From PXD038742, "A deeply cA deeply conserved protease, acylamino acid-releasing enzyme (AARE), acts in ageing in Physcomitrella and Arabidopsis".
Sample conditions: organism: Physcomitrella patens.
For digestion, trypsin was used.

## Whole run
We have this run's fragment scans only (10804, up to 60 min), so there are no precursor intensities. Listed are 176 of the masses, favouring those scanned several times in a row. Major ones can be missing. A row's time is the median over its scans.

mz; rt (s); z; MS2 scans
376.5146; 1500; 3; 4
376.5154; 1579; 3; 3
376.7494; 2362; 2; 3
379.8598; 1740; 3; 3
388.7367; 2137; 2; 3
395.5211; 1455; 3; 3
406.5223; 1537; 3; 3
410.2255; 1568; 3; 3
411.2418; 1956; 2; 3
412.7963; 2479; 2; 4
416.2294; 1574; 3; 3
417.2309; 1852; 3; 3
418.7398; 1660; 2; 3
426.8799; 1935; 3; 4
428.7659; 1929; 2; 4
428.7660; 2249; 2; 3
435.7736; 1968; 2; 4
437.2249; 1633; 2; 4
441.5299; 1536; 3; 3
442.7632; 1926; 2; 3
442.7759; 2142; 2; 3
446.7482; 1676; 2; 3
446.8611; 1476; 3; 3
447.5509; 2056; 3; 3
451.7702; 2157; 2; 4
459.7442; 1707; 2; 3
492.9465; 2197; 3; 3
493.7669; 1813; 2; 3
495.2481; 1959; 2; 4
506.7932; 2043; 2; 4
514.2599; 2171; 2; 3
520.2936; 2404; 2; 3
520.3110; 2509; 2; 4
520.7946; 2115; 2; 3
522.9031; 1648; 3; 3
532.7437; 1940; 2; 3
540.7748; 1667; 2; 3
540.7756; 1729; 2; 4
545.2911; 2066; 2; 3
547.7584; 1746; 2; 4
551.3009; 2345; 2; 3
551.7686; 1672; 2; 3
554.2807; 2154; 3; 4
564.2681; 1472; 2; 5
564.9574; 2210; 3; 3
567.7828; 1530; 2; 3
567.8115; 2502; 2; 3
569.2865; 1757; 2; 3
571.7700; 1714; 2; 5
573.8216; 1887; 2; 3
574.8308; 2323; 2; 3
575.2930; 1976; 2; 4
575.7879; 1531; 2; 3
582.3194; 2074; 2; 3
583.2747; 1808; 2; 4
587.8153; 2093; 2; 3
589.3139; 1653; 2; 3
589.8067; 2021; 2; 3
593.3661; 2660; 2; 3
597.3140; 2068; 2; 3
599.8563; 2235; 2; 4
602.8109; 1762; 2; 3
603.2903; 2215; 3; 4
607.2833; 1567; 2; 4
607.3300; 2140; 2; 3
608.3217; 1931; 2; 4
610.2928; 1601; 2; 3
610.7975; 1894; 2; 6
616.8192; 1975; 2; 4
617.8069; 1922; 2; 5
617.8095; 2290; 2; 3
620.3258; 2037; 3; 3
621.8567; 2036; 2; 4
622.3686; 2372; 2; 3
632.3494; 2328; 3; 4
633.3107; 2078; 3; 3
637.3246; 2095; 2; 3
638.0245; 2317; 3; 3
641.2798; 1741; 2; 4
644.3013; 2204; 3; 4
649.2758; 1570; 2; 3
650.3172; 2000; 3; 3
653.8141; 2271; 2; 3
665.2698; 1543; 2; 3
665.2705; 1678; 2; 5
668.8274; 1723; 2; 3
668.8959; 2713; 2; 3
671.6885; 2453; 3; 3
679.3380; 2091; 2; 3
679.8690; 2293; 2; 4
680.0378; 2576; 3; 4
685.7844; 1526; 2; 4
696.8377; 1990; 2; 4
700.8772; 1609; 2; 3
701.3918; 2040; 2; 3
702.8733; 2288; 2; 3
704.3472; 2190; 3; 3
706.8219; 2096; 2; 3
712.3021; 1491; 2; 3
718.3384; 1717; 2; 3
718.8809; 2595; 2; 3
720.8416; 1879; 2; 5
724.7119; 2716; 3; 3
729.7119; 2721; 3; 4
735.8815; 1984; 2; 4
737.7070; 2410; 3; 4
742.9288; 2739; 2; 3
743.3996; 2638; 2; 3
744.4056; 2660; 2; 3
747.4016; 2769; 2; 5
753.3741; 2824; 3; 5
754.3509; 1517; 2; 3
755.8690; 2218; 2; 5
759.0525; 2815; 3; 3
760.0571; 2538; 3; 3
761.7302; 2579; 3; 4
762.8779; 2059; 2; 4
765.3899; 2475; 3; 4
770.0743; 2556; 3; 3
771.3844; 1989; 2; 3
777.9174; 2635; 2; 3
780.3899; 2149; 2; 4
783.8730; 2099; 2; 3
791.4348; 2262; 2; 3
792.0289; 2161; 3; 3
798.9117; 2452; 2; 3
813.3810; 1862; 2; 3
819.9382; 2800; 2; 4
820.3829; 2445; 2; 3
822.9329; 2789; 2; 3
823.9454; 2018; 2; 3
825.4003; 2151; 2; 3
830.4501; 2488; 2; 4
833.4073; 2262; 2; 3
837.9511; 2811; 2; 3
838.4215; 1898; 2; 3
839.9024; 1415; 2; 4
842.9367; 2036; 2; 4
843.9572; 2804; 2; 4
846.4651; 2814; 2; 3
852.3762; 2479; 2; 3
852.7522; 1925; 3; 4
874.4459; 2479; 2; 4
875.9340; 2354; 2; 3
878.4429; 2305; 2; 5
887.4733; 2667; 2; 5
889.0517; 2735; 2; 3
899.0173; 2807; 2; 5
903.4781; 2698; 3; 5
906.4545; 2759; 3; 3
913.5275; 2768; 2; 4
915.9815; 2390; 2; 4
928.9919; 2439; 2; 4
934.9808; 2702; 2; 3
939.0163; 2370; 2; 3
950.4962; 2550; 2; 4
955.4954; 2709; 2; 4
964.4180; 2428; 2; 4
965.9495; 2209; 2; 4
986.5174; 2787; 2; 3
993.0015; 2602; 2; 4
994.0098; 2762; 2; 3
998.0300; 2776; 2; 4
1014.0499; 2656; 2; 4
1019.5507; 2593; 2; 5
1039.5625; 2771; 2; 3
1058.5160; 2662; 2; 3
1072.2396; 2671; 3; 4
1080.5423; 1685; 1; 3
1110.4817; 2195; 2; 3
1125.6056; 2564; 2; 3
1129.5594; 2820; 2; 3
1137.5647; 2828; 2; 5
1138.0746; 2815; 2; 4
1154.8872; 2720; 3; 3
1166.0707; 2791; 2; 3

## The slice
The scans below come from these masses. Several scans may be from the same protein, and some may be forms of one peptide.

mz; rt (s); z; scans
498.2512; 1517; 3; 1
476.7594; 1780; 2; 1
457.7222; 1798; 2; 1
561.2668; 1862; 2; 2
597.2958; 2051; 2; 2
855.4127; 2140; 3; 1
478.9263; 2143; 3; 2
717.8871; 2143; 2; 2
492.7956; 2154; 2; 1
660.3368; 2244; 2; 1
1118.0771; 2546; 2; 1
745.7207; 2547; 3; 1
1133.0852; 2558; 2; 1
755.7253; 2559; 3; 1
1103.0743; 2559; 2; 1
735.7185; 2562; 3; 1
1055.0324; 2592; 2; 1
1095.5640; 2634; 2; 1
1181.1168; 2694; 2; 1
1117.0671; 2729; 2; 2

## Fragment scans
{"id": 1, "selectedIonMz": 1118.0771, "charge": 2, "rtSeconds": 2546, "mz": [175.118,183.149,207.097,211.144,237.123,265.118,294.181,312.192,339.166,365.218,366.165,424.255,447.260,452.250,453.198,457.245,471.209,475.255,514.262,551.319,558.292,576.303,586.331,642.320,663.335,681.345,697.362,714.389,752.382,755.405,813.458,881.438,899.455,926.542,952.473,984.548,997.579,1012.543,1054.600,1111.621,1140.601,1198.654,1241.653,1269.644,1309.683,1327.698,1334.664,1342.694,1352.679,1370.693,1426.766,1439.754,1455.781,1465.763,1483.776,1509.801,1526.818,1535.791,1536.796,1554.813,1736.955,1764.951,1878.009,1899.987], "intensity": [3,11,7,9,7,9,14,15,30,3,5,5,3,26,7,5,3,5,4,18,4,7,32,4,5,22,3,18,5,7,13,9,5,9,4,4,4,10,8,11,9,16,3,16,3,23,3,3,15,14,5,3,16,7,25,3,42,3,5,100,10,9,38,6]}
What each peak is: 207.097: y2, 471.209: y4, 681.345: y6, 752.382: y7, 514.262: b4, 642.320: b5, 755.405: b6, 899.455: b8, 1012.543: b9, 1140.601: b10, 1269.644: b11, 1370.693: b12, 1483.776: b13, 1554.813: b14, 1764.951: b16, 453.198: y4-H2O, 663.335: y6-H2O, 1352.679: b12-H2O, 1465.763: b13-H2O, 1536.796: b14-H2O, 984.548: a9, 1241.653: a11, 1342.694: a12, 1455.781: a13, 1526.818: a14, 1736.955: a16, 294.181: internal PIT-H2O, 312.192: internal PIT, 366.165: internal TYT, 475.255: internal PITY, 576.303: internal PITYT
Shortlist: {"RVEEQLGSLQETLAPITYTS": 0.99}
From: a variant or close relative of Ribosomal protein L13a (LOC112272739, A9T6N0, Physcomitrium patens)

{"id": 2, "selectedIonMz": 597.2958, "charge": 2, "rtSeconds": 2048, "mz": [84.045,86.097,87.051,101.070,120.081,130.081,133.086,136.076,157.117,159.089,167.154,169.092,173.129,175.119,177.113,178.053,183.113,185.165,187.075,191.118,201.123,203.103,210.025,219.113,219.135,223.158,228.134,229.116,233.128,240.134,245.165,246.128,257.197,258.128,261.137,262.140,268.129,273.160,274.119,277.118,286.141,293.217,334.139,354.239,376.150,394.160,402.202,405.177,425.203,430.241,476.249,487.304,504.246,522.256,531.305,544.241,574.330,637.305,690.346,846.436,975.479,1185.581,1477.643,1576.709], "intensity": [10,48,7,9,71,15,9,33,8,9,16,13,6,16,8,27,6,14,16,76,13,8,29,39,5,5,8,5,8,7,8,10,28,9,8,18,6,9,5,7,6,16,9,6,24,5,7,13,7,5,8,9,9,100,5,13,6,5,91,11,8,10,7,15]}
What each peak is: 262.140: y2, 425.203: y3, 522.256: y4, 690.346: y6, 846.436: y8, 975.479: y9, 219.113: b2, 405.177: b4, 504.246: b5, 191.118: a2, 476.249: a5, 268.129: internal EGV-H2O, 277.118: internal FE, 286.141: internal EGV, 334.139: internal FEG, 376.150: internal PYD, 544.241: internal PAPYD, 84.045: Imm-E-H2O, 120.081: Imm-F, 136.076: Imm-Y
Shortlist: {"AFEGVPAPYDK": 0.99}
From: Ribosomal protein L13a (LOC112272739, A9T6N0, Physcomitrium patens)

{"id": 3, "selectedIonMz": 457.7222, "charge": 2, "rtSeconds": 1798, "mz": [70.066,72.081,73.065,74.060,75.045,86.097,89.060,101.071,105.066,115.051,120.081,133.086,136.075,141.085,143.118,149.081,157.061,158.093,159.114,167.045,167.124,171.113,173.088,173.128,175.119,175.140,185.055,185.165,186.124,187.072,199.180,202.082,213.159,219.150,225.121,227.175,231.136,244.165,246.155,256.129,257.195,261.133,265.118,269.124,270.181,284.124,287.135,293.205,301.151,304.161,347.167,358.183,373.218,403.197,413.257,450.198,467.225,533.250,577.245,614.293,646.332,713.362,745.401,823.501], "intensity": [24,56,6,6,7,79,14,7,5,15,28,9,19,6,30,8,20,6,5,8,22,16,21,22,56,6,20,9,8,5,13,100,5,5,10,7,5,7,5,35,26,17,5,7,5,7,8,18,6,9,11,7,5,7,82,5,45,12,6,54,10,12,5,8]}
What each peak is: 175.119: y1, 304.161: y2, 467.225: y3, 614.293: y4, 713.362: y5, 202.082: b2, 301.151: b3, 158.093: y1-NH3, 287.135: y2-NH3, 450.198: y3-NH3, 185.055: b2-NH3, 284.124: b3-NH3, 72.081: Imm-V, 120.081: Imm-F, 136.075: Imm-Y
Shortlist: {"SNVFYER": 0.99}
From: Ribosomal protein L13a (LOC112272739, A9T6N0, Physcomitrium patens)

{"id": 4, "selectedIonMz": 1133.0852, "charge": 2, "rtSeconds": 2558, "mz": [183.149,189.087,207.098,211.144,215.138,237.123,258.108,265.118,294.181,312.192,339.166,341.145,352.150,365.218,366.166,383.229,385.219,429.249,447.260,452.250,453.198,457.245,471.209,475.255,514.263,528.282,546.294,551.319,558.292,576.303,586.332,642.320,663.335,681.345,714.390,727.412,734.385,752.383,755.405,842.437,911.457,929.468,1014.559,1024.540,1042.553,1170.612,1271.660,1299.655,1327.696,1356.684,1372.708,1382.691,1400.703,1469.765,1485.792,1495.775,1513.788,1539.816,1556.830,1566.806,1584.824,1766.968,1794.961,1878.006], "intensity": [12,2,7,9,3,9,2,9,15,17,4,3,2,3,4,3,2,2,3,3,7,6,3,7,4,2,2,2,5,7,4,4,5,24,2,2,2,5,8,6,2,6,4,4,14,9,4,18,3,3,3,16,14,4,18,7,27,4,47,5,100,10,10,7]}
What each peak is: 207.098: y2, 471.209: y4, 681.345: y6, 752.383: y7, 385.219: b3, 514.263: b4, 642.320: b5, 755.405: b6, 842.437: b7, 929.468: b8, 1042.553: b9, 1170.612: b10, 1299.655: b11, 1400.703: b12, 1513.788: b13, 1584.824: b14, 1794.961: b16, 189.087: y2-H2O, 352.150: y3-H2O, 453.198: y4-H2O, 663.335: y6-H2O, 911.457: b8-H2O, 1024.540: b9-H2O, 1382.691: b12-H2O, 1495.775: b13-H2O, 1566.806: b14-H2O, 1878.006: b17-H2O, 727.412: a6, 1014.559: a9, 1271.660: a11, 1372.708: a12, 1485.792: a13, 1556.830: a14, 1766.968: a16, 183.149: internal PI-CO, 211.144: internal PI, 215.138: internal TL, 237.123: internal TY-CO, 258.108: internal EQ, 265.118: internal TY, 294.181: internal PIT-H2O, 312.192: internal PIT, 366.166: internal TYT, 383.229: internal TLAP, 475.255: internal PITY, 576.303: internal PITYT
Shortlist: {"RVEEQLSSLQETLAPITYTS": 0.99}
From: Ribosomal protein L13a (LOC112272739, A9T6N0, Physcomitrium patens)

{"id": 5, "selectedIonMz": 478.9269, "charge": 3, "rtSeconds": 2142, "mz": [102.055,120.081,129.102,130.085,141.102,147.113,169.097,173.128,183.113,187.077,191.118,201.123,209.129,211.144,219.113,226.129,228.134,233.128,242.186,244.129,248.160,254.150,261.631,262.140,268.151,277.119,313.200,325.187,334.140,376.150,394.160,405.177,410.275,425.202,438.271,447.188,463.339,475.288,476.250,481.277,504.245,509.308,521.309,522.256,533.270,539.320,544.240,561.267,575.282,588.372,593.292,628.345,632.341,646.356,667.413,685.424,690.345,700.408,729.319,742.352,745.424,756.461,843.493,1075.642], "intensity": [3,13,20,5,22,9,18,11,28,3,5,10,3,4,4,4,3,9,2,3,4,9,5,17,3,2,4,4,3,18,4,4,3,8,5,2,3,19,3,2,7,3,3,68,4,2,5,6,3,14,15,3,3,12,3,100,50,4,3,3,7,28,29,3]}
Against scan 2, this peptide measures about 241.18 Da heavier. Recurring here: that scan's y2, y3, y4 and y6. Shifted by that mass: scan 2's b4 to 646.356 (b6 here), b5 to 745.424 (b7 here).
What each peak is: 147.113: y1, 262.140: y2, 425.202: y3, 522.256: y4, 261.631: y4++, 593.292: y5, 690.345: y6, 242.186: b2, 646.356: b6, 745.424: b7, 129.102: y1-H2O, 130.085: y1-NH3, 244.129: y2-H2O, 504.245: y4-H2O, 575.282: y5-H2O, 628.345: b6-H2O, 254.150: internal GVP, 325.187: internal GVPA, 334.140: internal FEG, 376.150: internal PYD, 405.177: internal AFEG, 447.188: internal APYD, 476.250: internal KAFE, 544.240: internal PAPYD, 102.055: Imm-E, 120.081: Imm-F
Shortlist: {"LKAFEGVPAPYDK": 0.99}
From: Ribosomal protein L13a (LOC112272739, A9T6N0, Physcomitrium patens)
Probable co-eluting peptide: LSAPLGGLTK, charge 2, m/z 478.79; its peaks: 201.123: b2, 248.160: y2, 475.288: y5, 539.320: b6, 588.372: y6, 685.424: y7, 756.461: y8, 843.493: y9

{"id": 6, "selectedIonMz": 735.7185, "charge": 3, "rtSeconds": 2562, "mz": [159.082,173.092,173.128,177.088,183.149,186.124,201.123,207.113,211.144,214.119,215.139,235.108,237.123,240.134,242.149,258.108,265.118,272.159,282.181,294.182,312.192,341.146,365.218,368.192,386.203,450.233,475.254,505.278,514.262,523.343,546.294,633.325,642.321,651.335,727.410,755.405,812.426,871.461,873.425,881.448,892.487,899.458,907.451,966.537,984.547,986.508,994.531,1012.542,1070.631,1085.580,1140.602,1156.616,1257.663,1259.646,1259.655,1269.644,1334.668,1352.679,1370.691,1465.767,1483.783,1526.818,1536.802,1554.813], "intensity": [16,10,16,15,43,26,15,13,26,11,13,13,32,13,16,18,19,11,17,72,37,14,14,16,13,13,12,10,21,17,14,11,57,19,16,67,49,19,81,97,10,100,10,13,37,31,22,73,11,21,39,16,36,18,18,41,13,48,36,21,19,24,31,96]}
What each peak is: 177.088: y2, 651.335: y6, 514.262: b4, 642.321: b5, 755.405: b6, 812.426: b7, 899.458: b8, 450.233: b8++, 1012.542: b9, 1140.602: b10, 1269.644: b11, 1370.691: b12, 1483.783: b13, 1554.813: b14, 633.325: y6-H2O, 368.192: b3-NH3, 881.448: b8-H2O, 994.531: b9-H2O, 1352.679: b12-H2O, 1465.767: b13-H2O, 1536.802: b14-H2O, 727.410: a6, 871.461: a8, 984.547: a9, 1526.818: a14, 173.128: internal SL-CO, 183.149: internal PI-CO, 201.123: internal SL, 207.113: internal YA-CO, 211.144: internal PI, 215.139: internal TL, 235.108: internal YA, 237.123: internal TY-CO, 242.149: internal QL, 258.108: internal EQ, 265.118: internal TY, 282.181: internal LAP, 294.182: internal PIT-H2O, 312.192: internal PIT, 475.254: internal PITY, 546.294: internal PITYA
Shortlist: {"RVEEQLGSLQETLAPITYAS": 0.99}
From: a variant or close relative of Ribosomal protein L13a (LOC112272739, A9T6N0, Physcomitrium patens)
Probable co-eluting peptide: NVTAVIPYFGYAR, charge 2, m/z 735.89; its peaks: 214.119: b2, 386.203: b4, 873.425: y7, 986.508: y8, 1085.580: y9, 1156.616: y10, 1257.663: y11

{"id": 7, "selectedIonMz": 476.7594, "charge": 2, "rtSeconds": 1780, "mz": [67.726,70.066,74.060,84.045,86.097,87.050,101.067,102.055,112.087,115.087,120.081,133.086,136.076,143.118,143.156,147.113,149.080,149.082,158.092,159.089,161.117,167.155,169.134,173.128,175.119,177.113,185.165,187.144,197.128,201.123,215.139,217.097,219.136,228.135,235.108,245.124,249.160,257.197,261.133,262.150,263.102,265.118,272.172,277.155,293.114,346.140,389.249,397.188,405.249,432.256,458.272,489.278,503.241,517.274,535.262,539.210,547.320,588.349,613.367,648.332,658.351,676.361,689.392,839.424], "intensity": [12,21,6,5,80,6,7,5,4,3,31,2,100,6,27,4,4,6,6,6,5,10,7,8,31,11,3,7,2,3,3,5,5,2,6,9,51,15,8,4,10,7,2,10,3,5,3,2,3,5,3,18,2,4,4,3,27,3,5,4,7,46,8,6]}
What each peak is: 175.119: y1, 389.249: y3, 547.320: y5, 676.361: y6, 839.424: y7, 277.155: b2, 158.092: y1-NH3, 658.351: y6-H2O, 249.160: a2, 187.144: internal TL-CO, 197.128: internal TL-H2O, 215.139: internal TL, 265.118: internal YE-CO, 293.114: internal YE, 74.060: Imm-T, 84.045: Imm-E-H2O, 86.097: Imm-L/I, 102.055: Imm-E, 112.087: Imm-R-NH3, 136.076: Imm-Y
Shortlist: {"LYEGTLTR": 0.98}
From: Uncharacterized protein (LOC112291947, A0A2K1JH32, Physcomitrium patens)

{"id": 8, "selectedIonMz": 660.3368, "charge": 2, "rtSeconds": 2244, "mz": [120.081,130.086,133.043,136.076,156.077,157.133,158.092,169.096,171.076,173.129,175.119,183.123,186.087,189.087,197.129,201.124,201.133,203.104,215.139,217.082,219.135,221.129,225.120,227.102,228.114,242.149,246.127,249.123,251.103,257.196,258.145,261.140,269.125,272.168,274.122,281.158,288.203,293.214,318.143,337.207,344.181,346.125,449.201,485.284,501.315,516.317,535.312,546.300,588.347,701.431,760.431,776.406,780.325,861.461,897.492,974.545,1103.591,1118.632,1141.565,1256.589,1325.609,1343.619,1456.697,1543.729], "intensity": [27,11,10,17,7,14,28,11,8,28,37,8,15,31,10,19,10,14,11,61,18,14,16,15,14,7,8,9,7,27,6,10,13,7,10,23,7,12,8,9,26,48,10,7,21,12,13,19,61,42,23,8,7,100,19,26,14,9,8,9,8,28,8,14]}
What each peak is: 175.119: y1, 501.315: y5, 588.347: y6, 701.431: y7, 861.461: y8, 974.545: y9, 1103.591: y10, 217.082: b2, 346.125: b3, 158.092: y1-NH3, 189.087: a2, 173.129: internal LS-CO, 201.124: internal LS, 246.127: internal IC[Carbamidomethyl]-CO, 258.145: internal LSG, 274.122: internal IC[Carbamidomethyl], 133.043: Imm-C(cam)
Shortlist: {"SEEIC[Carbamidomethyl]LSGGLVR": 0.99}
From: a variant or close relative of Ribosomal protein L13a (LOC112272739, A9T6N0, Physcomitrium patens)

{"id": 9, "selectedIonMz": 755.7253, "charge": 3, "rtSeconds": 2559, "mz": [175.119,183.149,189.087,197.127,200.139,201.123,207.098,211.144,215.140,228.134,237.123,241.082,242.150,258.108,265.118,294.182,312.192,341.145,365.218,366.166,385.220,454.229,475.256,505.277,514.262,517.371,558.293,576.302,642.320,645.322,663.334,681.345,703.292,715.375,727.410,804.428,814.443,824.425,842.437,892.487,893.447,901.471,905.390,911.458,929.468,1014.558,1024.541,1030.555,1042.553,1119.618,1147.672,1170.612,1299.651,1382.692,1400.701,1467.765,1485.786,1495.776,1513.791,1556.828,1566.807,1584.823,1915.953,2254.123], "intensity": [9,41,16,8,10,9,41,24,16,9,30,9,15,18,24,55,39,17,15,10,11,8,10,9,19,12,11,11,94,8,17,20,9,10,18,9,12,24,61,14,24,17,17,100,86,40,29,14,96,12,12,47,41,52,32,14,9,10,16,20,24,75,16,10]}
Same neutral mass as scan 4, at another charge and at about the same time. The peaks in common include scan 4's b9, b10, b11, b12, b13, b14, y2 and y6.
What each peak is: 207.098: y2, 681.345: y6, 385.220: b3, 514.262: b4, 642.320: b5, 842.437: b7, 929.468: b8, 1042.553: b9, 1170.612: b10, 1299.651: b11, 1400.701: b12, 1513.791: b13, 1584.823: b14, 189.087: y2-H2O, 663.334: y6-H2O, 824.425: b7-H2O, 911.458: b8-H2O, 1024.541: b9-H2O, 1382.692: b12-H2O, 1495.776: b13-H2O, 1566.807: b14-H2O, 814.443: a7, 901.471: a8, 1014.558: a9, 1485.786: a13, 1556.828: a14, 183.149: internal PI-CO, 197.127: internal TL-H2O, 201.123: internal LS, 211.144: internal PI, 215.140: internal TL, 237.123: internal TY-CO, 242.150: internal QL, 258.108: internal EQ, 265.118: internal TY, 294.182: internal PIT-H2O, 312.192: internal PIT, 366.166: internal TYT, 475.256: internal PITY, 576.302: internal PITYT
Shortlist: {"RVEEQLSSLQETLAPITYTS": 0.99}
From: Ribosomal protein L13a (LOC112272739, A9T6N0, Physcomitrium patens)

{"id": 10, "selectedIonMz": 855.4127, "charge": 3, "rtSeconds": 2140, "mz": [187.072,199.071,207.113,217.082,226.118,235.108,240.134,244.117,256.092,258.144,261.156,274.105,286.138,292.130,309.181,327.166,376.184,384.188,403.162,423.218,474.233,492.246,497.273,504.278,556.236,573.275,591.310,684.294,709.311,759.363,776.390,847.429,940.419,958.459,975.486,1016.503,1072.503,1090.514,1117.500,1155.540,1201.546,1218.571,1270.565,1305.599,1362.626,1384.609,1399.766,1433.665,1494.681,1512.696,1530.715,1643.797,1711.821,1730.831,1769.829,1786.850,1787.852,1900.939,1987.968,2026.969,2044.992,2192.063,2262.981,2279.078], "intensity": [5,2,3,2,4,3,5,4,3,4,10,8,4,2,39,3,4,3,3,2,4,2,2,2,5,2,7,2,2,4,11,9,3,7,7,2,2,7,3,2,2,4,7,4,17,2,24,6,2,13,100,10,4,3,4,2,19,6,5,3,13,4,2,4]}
What each peak is: 261.156: y2, 376.184: y3, 504.278: y4, 591.310: y5, 776.390: y7, 847.429: y8, 975.486: y9, 1090.514: y10, 1218.571: y11, 1305.599: y12, 1362.626: y13, 1433.665: y14, 1530.715: y15, 1643.797: y16, 1730.831: y17, 1787.852: y18, 1900.939: y19, 1987.968: y20, 2044.992: y21, 2192.063: y22, 2279.078: y23, 286.138: b3, 958.459: y9-NH3, 1072.503: y10-H2O, 1201.546: y11-NH3, 1512.696: y15-H2O, 1769.829: y18-H2O, 2026.969: y21-H2O, 759.363: b8-H2O, 1016.503: b11-H2O, 258.144: a3, 187.072: internal GE, 199.071: internal ES-H2O, 207.113: internal SF-CO, 217.082: internal ES, 226.118: internal PAG, 235.108: internal SF, 256.092: internal GES-H2O, 274.105: internal GES, 292.130: internal SFG, 556.236: internal PAGSQD
Shortlist: {"VGESFGSIGSLPAGSQDQAGQSKDNK": 0.99}
From: Uncharacterized protein (LOC112291947, A0A2K1JH32, Physcomitrium patens)

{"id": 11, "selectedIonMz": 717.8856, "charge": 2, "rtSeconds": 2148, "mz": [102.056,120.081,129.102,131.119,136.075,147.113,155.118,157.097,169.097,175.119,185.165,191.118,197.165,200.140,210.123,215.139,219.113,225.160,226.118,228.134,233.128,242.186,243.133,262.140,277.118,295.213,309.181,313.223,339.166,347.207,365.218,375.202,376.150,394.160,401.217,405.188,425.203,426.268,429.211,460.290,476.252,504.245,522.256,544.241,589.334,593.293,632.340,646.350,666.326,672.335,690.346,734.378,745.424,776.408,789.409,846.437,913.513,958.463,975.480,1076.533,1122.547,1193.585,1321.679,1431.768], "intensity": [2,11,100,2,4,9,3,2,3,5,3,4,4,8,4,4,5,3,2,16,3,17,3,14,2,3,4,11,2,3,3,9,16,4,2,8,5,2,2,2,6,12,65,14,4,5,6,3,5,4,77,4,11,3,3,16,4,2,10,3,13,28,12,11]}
The same neutral mass as scan 5, at another charge and at about the same time. Shared peaks include scan 5's b6, b7, y1, y2, y3, y4, y5 and y6.
What each peak is: 147.113: y1, 262.140: y2, 425.203: y3, 522.256: y4, 593.293: y5, 690.346: y6, 789.409: y7, 846.437: y8, 975.480: y9, 1122.547: y10, 1193.585: y11, 1321.679: y12, 242.186: b2, 313.223: b3, 460.290: b4, 589.334: b5, 646.350: b6, 745.424: b7, 913.513: b9, 129.102: y1-H2O, 504.245: y4-H2O, 672.335: y6-H2O, 225.160: b2-NH3, 295.213: b3-H2O, 157.097: internal GV, 169.097: internal PA, 191.118: internal AF-CO, 200.140: internal KA, 219.113: internal AF, 277.118: internal FE, 347.207: internal KAF, 365.218: internal VPAP, 376.150: internal PYD, 429.211: internal PAPY, 476.252: internal KAFE, 544.241: internal PAPYD, 102.056: Imm-E, 120.081: Imm-F, 136.075: Imm-Y
Shortlist: {"LKAFEGVPAPYDK": 0.99}
From: Ribosomal protein L13a (LOC112272739, A9T6N0, Physcomitrium patens)

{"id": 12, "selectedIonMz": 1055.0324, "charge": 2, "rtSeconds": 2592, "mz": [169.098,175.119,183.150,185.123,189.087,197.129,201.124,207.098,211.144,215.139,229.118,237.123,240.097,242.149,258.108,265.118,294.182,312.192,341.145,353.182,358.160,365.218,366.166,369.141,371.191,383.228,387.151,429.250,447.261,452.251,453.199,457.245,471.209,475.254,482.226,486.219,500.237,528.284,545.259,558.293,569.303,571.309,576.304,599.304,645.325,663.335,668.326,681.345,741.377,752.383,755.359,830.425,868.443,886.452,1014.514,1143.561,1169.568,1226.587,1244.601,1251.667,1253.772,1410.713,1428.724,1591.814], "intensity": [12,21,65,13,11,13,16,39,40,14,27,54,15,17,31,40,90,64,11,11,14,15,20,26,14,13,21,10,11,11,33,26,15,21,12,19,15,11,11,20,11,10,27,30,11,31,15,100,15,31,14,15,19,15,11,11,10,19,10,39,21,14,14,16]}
Compared with scan 9, the neutral mass is about 156.10 Da lighter. Recurring here: scan 9's y2 and y6. Moved by the same mass: that scan's b3 to 229.118 (b2 here), b4 to 358.160 (b3 here), b5 to 486.219 (b4 here), b9 to 886.452 (b8 here), b10 to 1014.514 (b9 here).
What each peak is: 207.098: y2, 471.209: y4, 681.345: y6, 752.383: y7, 229.118: b2, 358.160: b3, 486.219: b4, 599.304: b5, 886.452: b8, 1014.514: b9, 1143.561: b10, 1244.601: b11, 1428.724: b13, 189.087: y2-H2O, 453.199: y4-H2O, 663.335: y6-H2O, 668.326: b6-H2O, 755.359: b7-H2O, 868.443: b8-H2O, 1226.587: b11-H2O, 1410.713: b13-H2O, 201.124: a2, 571.309: a5, 294.182: internal PIT-H2O, 312.192: internal PIT, 353.182: internal EQL-H2O, 366.166: internal TYT, 369.141: internal EEQ-H2O, 371.191: internal EQL, 383.228: internal TLAP, 387.151: internal EEQ, 475.254: internal PITY, 500.237: internal EEQL, 576.304: internal PITYT
Shortlist: {"VEEQLSSLQETLAPITYTS": 0.99}
From: Ribosomal protein L13a (LOC112272739, A9T6N0, Physcomitrium patens)

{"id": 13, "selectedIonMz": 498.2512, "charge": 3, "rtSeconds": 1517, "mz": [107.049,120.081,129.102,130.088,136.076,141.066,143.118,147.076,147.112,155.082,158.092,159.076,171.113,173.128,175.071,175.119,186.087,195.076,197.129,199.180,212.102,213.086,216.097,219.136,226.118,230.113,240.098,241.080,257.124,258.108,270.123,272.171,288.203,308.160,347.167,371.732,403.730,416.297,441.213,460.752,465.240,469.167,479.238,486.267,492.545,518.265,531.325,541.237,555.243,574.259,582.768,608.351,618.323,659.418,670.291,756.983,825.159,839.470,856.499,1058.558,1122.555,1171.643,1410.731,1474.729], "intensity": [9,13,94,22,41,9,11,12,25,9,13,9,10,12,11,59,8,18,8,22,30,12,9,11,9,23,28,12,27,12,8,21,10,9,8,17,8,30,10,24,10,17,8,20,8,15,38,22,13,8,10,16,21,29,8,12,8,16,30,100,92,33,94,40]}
What each peak is: 175.119: y1, 288.203: y2, 416.297: y3, 531.325: y4, 659.418: y5, 403.730: y6++, 460.752: y7++, 518.265: y8++, 1122.555: y9, 618.323: y10++, 258.108: b2, 158.092: y1-NH3, 371.732: y6-CH4SO++, 856.499: y7-CH4SO, 486.267: y8-CH4SO++, 1058.558: y9-CH4SO, 1171.643: y10-CH4SO, 240.098: b2-H2O, 241.080: b2-NH3, 555.243: b5-H2O, 230.113: a2
Shortlist: {"QELSDNM[Oxidation]KDKIR": 0.99}
From: L-ascorbate peroxidase (LOC112285230, A9U1S4, Physcomitrium patens)

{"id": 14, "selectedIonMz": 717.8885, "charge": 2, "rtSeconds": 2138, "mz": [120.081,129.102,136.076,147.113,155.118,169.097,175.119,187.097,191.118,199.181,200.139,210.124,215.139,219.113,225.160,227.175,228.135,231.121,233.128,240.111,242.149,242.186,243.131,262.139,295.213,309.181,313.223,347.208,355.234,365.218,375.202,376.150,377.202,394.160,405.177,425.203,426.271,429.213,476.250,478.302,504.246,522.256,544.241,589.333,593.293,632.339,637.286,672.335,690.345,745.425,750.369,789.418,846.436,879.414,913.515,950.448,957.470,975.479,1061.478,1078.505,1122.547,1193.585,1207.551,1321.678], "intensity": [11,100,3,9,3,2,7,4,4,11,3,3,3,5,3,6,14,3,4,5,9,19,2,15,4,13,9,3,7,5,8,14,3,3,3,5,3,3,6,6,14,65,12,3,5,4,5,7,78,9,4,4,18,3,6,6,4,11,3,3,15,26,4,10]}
Same neutral mass as scan 5, at another charge and at about the same time. Recurring here: scan 5's b2, b7, y1, y2, y3, y4, y5 and y6.
What each peak is: 147.113: y1, 262.139: y2, 425.203: y3, 522.256: y4, 593.293: y5, 690.345: y6, 789.418: y7, 846.436: y8, 975.479: y9, 1122.547: y10, 1193.585: y11, 1321.678: y12, 242.186: b2, 313.223: b3, 589.333: b5, 745.425: b7, 913.515: b9, 129.102: y1-H2O, 504.246: y4-H2O, 672.335: y6-H2O, 957.470: y9-H2O, 225.160: b2-NH3, 295.213: b3-H2O, 169.097: internal PA, 191.118: internal AF-CO, 200.139: internal KA, 219.113: internal AF, 347.208: internal KAF, 365.218: internal VPAP, 376.150: internal PYD, 405.177: internal AFEG, 429.213: internal PAPY, 476.250: internal KAFE, 544.241: internal PAPYD, 120.081: Imm-F, 136.076: Imm-Y
Shortlist: {"LKAFEGVPAPYDK": 0.99}
From: Ribosomal protein L13a (LOC112272739, A9T6N0, Physcomitrium patens)

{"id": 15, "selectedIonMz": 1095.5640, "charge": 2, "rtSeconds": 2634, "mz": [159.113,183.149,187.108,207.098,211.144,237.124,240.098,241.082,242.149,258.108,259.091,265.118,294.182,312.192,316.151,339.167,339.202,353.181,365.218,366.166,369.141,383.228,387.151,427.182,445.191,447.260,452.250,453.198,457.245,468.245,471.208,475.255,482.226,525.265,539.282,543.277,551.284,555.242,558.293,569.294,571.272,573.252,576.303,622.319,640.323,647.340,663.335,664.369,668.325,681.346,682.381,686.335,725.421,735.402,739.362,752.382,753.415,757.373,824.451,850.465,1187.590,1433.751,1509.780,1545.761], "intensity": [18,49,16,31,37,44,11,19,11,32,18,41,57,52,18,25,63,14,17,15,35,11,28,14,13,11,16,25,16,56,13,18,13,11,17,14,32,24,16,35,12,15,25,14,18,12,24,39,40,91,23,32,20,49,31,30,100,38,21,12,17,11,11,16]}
What each peak is: 207.098: y2, 471.208: y4, 681.346: y6, 752.382: y7, 1433.751: y13, 187.108: b2, 316.151: b3, 445.191: b4, 573.252: b5, 686.335: b6, 757.373: b7, 1509.780: b14, 453.198: y4-H2O, 663.335: y6-H2O, 427.182: b4-H2O, 555.242: b5-H2O, 668.325: b6-H2O, 739.362: b7-H2O, 159.113: a2, 294.182: internal PIT-H2O, 312.192: internal PIT, 339.202: internal PLQ, 366.166: internal TYT, 369.141: internal EEQ-H2O, 383.228: internal TLAP, 387.151: internal EEQ, 468.245: internal PLQE, 475.255: internal PITY, 569.294: internal PLQET, 576.303: internal PITYT, 682.381: internal PLQETL
Shortlist: {"SVEEQLAPLQETLAPITYTS": 0.99}
From: a variant or close relative of Ribosomal protein L13a (LOC112272739, A9T6N0, Physcomitrium patens)

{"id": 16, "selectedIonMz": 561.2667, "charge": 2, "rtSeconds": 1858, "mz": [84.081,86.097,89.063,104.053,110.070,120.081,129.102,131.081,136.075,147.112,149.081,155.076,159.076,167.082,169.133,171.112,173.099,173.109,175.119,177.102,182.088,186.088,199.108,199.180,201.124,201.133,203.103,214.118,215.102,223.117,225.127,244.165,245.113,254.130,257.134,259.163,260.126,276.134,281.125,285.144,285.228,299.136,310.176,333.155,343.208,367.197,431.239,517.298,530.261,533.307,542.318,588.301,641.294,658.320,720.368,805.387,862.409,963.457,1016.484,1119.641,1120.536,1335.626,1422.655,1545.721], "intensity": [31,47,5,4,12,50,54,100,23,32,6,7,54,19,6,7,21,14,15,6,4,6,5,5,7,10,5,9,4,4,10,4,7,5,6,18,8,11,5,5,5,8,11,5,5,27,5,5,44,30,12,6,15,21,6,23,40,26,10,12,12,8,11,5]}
What each peak is: 147.112: y1, 310.176: y2, 367.197: y3, 530.261: y4, 658.320: y5, 805.387: y6, 862.409: y7, 963.457: y8, 159.076: b2, 260.126: b3, 129.102: y1-H2O, 641.294: y5-NH3, 1016.484: y9-H2O, 299.136: b4-H2O, 131.081: a2, 276.134: internal FQ, 333.155: internal GFQ, 84.081: Imm-K-NH3, 120.081: Imm-F, 136.075: Imm-Y
Shortlist: {"SATGFQYGYK": 0.99}
From: Uncharacterized protein (LOC112291947, A0A2K1JH32, Physcomitrium patens)

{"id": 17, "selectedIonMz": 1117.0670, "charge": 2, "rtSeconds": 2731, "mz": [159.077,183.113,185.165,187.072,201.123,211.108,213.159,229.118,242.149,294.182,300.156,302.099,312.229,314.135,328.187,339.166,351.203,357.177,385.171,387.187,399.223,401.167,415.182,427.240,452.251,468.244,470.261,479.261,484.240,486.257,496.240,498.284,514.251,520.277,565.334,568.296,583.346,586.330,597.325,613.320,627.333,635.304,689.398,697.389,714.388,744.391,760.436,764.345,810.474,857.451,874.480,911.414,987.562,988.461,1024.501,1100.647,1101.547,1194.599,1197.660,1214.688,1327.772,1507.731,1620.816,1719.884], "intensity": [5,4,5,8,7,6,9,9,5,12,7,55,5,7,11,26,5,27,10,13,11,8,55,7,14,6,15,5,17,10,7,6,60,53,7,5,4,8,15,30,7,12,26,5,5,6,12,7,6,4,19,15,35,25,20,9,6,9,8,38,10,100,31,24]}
What each peak is: 294.182: y2, 520.277: y4, 635.304: y5, 764.345: y6, 911.414: y7, 1024.501: y8, 1194.599: y10, 1507.731: y13, 1620.816: y14, 1719.884: y15, 187.072: b2, 302.099: b3, 415.182: b4, 514.251: b5, 613.320: b6, 496.240: b5-H2O, 159.077: a2, 387.187: a4, 486.257: a5, 185.165: internal LV-CO, 201.123: internal DL-CO, 213.159: internal LV, 229.118: internal DL, 300.156: internal ADL, 312.229: internal LVV, 314.135: internal PTD, 328.187: internal DLV, 385.171: internal PTDA, 399.223: internal ADLV, 484.240: internal PTDAV, 597.325: internal PTDAVL
Shortlist: {"DADLVVLPTDAVLFEDPEFK": 0.99}
From: L-ascorbate peroxidase (LOC112285230, A9U1S4, Physcomitrium patens)

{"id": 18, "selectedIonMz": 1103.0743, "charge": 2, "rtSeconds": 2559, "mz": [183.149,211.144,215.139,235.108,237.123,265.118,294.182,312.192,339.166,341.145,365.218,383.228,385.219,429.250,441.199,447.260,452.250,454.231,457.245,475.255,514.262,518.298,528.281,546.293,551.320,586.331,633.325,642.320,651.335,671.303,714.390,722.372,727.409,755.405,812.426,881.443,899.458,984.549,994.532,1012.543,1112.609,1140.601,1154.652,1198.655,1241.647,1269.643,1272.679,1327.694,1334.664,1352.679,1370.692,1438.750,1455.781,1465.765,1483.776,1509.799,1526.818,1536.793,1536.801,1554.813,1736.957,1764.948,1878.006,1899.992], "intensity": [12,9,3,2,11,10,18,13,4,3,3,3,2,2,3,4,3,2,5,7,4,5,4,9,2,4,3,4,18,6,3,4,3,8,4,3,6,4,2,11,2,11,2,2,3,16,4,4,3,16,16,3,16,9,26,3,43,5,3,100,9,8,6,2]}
The same neutral mass as scan 6, in a different charge state and at about the same time. The peaks in common include that scan's b8, b9, b10, b11, b12, b13, b14 and y6.
What each peak is: 441.199: y4, 651.335: y6, 722.372: y7, 385.219: b3, 514.262: b4, 642.320: b5, 755.405: b6, 812.426: b7, 899.458: b8, 1012.543: b9, 1140.601: b10, 1269.643: b11, 1370.692: b12, 1483.776: b13, 1554.813: b14, 1764.948: b16, 633.325: y6-H2O, 881.443: b8-H2O, 994.532: b9-H2O, 1352.679: b12-H2O, 1465.765: b13-H2O, 1536.801: b14-H2O, 727.409: a6, 984.549: a9, 1112.609: a10, 1241.647: a11, 1455.781: a13, 1526.818: a14, 1736.957: a16, 183.149: internal PI-CO, 211.144: internal PI, 215.139: internal TL, 235.108: internal YA, 237.123: internal TY-CO, 265.118: internal TY, 294.182: internal PIT-H2O, 312.192: internal PIT, 383.228: internal TLAP, 475.255: internal PITY, 546.293: internal PITYA
Shortlist: {"RVEEQLGSLQETLAPITYAS": 0.99}
From: a variant or close relative of Ribosomal protein L13a (LOC112272739, A9T6N0, Physcomitrium patens)

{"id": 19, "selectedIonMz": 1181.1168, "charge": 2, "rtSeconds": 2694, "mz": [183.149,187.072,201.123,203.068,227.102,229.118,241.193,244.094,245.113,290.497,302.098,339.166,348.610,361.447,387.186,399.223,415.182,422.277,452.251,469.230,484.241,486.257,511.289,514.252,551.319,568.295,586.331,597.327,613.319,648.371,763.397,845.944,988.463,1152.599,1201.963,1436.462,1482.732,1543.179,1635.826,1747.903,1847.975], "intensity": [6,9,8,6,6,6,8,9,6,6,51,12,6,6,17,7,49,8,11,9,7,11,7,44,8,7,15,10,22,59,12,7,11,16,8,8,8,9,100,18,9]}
Compared with scan 17, the neutral mass is about 128.10 Da heavier. Recurring here: scan 17's b2, b3, b4, b5 and b6. Shifted by that mass: that scan's y2 to 422.277 (y3 here), y4 to 648.371 (y5 here), y5 to 763.397 (y6 here), y8 to 1152.599 (y9 here), y13 to 1635.826 (y14 here).
What each peak is: 422.277: y3, 551.319: y4, 648.371: y5, 763.397: y6, 1152.599: y9, 1635.826: y14, 1847.975: y16, 187.072: b2, 302.098: b3, 415.182: b4, 514.252: b5, 613.319: b6, 387.186: a4, 486.257: a5, 201.123: internal DL-CO, 227.102: internal PE, 229.118: internal DL, 399.223: internal ADLV, 484.241: internal PTDAV, 597.327: internal PTDAVL
Shortlist: {"DADLVVLPTDAVLFEDPEFKK": 0.99}
From: L-ascorbate peroxidase (LOC112285230, A9U1S4, Physcomitrium patens)

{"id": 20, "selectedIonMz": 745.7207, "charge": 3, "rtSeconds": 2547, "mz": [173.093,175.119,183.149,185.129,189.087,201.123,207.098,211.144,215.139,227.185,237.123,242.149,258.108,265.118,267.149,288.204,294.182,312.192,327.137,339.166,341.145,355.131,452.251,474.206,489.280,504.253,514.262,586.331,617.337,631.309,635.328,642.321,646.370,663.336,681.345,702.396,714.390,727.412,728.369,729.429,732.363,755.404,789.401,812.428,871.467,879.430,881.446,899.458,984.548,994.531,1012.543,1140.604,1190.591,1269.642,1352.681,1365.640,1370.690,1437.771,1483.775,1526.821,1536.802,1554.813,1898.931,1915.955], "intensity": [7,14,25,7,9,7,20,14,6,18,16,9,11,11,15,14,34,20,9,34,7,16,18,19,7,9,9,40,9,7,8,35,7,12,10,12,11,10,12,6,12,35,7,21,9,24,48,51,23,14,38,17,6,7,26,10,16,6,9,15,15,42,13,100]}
Same neutral mass as scan 1, in a different charge state and at about the same time. Recurring here: scan 1's b9, b10, b11, b12, b13, b14, y2 and y6.
What each peak is: 207.098: y2, 681.345: y6, 514.262: b4, 642.321: b5, 755.404: b6, 812.428: b7, 899.458: b8, 1012.543: b9, 1140.604: b10, 1269.642: b11, 635.328: b11++, 1370.690: b12, 1483.775: b13, 1554.813: b14, 189.087: y2-H2O, 663.336: y6-H2O, 881.446: b8-H2O, 994.531: b9-H2O, 1352.681: b12-H2O, 1536.802: b14-H2O, 727.412: a6, 871.467: a8, 984.548: a9, 1526.821: a14, 294.182: internal PIT-H2O, 312.192: internal PIT
Shortlist: {"RVEEQLGSLQETLAPITYTS": 0.99}
From: a variant or close relative of Ribosomal protein L13a (LOC112272739, A9T6N0, Physcomitrium patens)

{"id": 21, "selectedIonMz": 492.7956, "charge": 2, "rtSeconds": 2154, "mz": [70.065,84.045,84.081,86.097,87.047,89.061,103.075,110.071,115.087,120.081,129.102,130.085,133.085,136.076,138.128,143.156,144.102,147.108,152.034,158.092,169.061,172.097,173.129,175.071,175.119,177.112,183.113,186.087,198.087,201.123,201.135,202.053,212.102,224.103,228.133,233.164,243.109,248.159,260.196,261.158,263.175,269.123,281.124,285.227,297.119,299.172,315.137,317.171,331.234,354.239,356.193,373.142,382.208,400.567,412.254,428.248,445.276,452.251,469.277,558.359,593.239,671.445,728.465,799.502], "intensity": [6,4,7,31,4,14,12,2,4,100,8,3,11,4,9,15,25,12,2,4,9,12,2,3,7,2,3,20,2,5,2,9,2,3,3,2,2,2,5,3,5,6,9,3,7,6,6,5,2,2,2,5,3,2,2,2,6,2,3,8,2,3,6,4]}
What each peak is: 260.196: y2, 331.234: y3, 445.276: y4, 558.359: y5, 671.445: y6, 728.465: y7, 799.502: y8, 186.087: b2, 129.102: y1-H2O, 130.085: y1-NH3, 428.248: y4-NH3, 169.061: b2-NH3, 297.119: b4-NH3, 158.092: a2, 243.109: internal NAG, 299.172: internal INA, 356.193: internal NAGL, 412.254: internal LINA, 84.081: Imm-K-NH3, 86.097: Imm-L/I
Shortlist: {"ANAGLINALK": 0.99}
From: L-ascorbate peroxidase (LOC112285230, A9U1S4, Physcomitrium patens)

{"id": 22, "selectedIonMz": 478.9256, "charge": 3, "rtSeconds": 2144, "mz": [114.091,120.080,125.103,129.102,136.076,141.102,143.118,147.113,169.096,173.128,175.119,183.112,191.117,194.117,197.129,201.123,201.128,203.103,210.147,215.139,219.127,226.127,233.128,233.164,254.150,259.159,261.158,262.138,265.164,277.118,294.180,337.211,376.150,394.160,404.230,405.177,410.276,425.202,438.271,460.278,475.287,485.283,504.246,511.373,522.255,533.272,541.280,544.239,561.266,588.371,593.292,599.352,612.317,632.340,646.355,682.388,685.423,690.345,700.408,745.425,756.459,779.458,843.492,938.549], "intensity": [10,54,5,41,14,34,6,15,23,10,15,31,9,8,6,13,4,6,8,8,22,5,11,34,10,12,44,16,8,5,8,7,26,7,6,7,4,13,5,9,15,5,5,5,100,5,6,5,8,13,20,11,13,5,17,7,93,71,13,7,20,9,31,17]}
Same neutral mass as scan 11, at another charge and at about the same time. Recurring here: that scan's b6, b7, y1, y2, y3, y4, y5 and y6.
What each peak is: 147.113: y1, 262.138: y2, 425.202: y3, 522.255: y4, 593.292: y5, 690.345: y6, 646.355: b6, 745.425: b7, 129.102: y1-H2O, 504.246: y4-H2O, 254.150: internal GVP, 376.150: internal PYD, 405.177: internal AFEG, 544.239: internal PAPYD, 120.080: Imm-F, 136.076: Imm-Y
Shortlist: {"LKAFEGVPAPYDK": 0.99}
From: Ribosomal protein L13a (LOC112272739, A9T6N0, Physcomitrium patens)
Probable co-eluting peptide: LSAPLGGLTK, charge 2, m/z 478.79; its peaks: 201.123: b2, 475.287: y5, 588.371: y6, 685.423: y7, 756.459: y8, 843.492: y9

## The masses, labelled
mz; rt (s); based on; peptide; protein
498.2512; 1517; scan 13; QELSDNM[Oxidation]KDKIR; L-ascorbate peroxidase (A9U1S4)
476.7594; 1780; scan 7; LYEGTLTR; Uncharacterized protein (A0A2K1JH32)
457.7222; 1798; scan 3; SNVFYER; Ribosomal protein L13a (A9T6N0)
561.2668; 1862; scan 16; SATGFQYGYK; Uncharacterized protein (A0A2K1JH32)
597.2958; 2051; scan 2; AFEGVPAPYDK; Ribosomal protein L13a (A9T6N0)
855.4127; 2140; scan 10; VGESFGSIGSLPAGSQDQAGQSKDNK; Uncharacterized protein (A0A2K1JH32)
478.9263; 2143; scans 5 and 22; LKAFEGVPAPYDK; Ribosomal protein L13a (A9T6N0)
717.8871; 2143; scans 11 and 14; LKAFEGVPAPYDK; Ribosomal protein L13a (A9T6N0)
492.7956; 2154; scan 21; ANAGLINALK; L-ascorbate peroxidase (A9U1S4)
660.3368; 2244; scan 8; SEEIC[Carbamidomethyl]LSGGLVR; a variant or close relative of Ribosomal protein L13a (A9T6N0)
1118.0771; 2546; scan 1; RVEEQLGSLQETLAPITYTS; a variant or close relative of Ribosomal protein L13a (A9T6N0)
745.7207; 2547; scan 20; RVEEQLGSLQETLAPITYTS; a variant or close relative of Ribosomal protein L13a (A9T6N0)
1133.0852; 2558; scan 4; RVEEQLSSLQETLAPITYTS; Ribosomal protein L13a (A9T6N0)
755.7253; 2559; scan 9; RVEEQLSSLQETLAPITYTS; Ribosomal protein L13a (A9T6N0)
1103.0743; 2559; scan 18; RVEEQLGSLQETLAPITYAS; a variant or close relative of Ribosomal protein L13a (A9T6N0)
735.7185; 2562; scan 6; RVEEQLGSLQETLAPITYAS; a variant or close relative of Ribosomal protein L13a (A9T6N0)
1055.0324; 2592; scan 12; VEEQLSSLQETLAPITYTS; Ribosomal protein L13a (A9T6N0)
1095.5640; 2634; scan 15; SVEEQLAPLQETLAPITYTS; a variant or close relative of Ribosomal protein L13a (A9T6N0)
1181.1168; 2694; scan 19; DADLVVLPTDAVLFEDPEFKK; L-ascorbate peroxidase (A9U1S4)
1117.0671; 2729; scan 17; DADLVVLPTDAVLFEDPEFK; L-ascorbate peroxidase (A9U1S4)

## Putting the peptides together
- Scans 1, 2, 3, 4, 5, 6, 8, 9, 11, 12, 14, 15, 18, 20 and 22: 9 peptides of Ribosomal protein L13a (LOC112272739, A9T6N0, Physcomitrium patens) or of its close relatives.
- Scans 7, 10 and 16: 3 peptides of Uncharacterized protein (LOC112291947, A0A2K1JH32, Physcomitrium patens). These scans cover residues 138-145, 171-180 and 219-244 of its 244 residues.
- Scans 13, 17, 19 and 21: 4 peptides of L-ascorbate peroxidase (LOC112285230, A9U1S4, Physcomitrium patens). These scans cover residues 155-164, 306-326 and 389-400 of its 440 residues.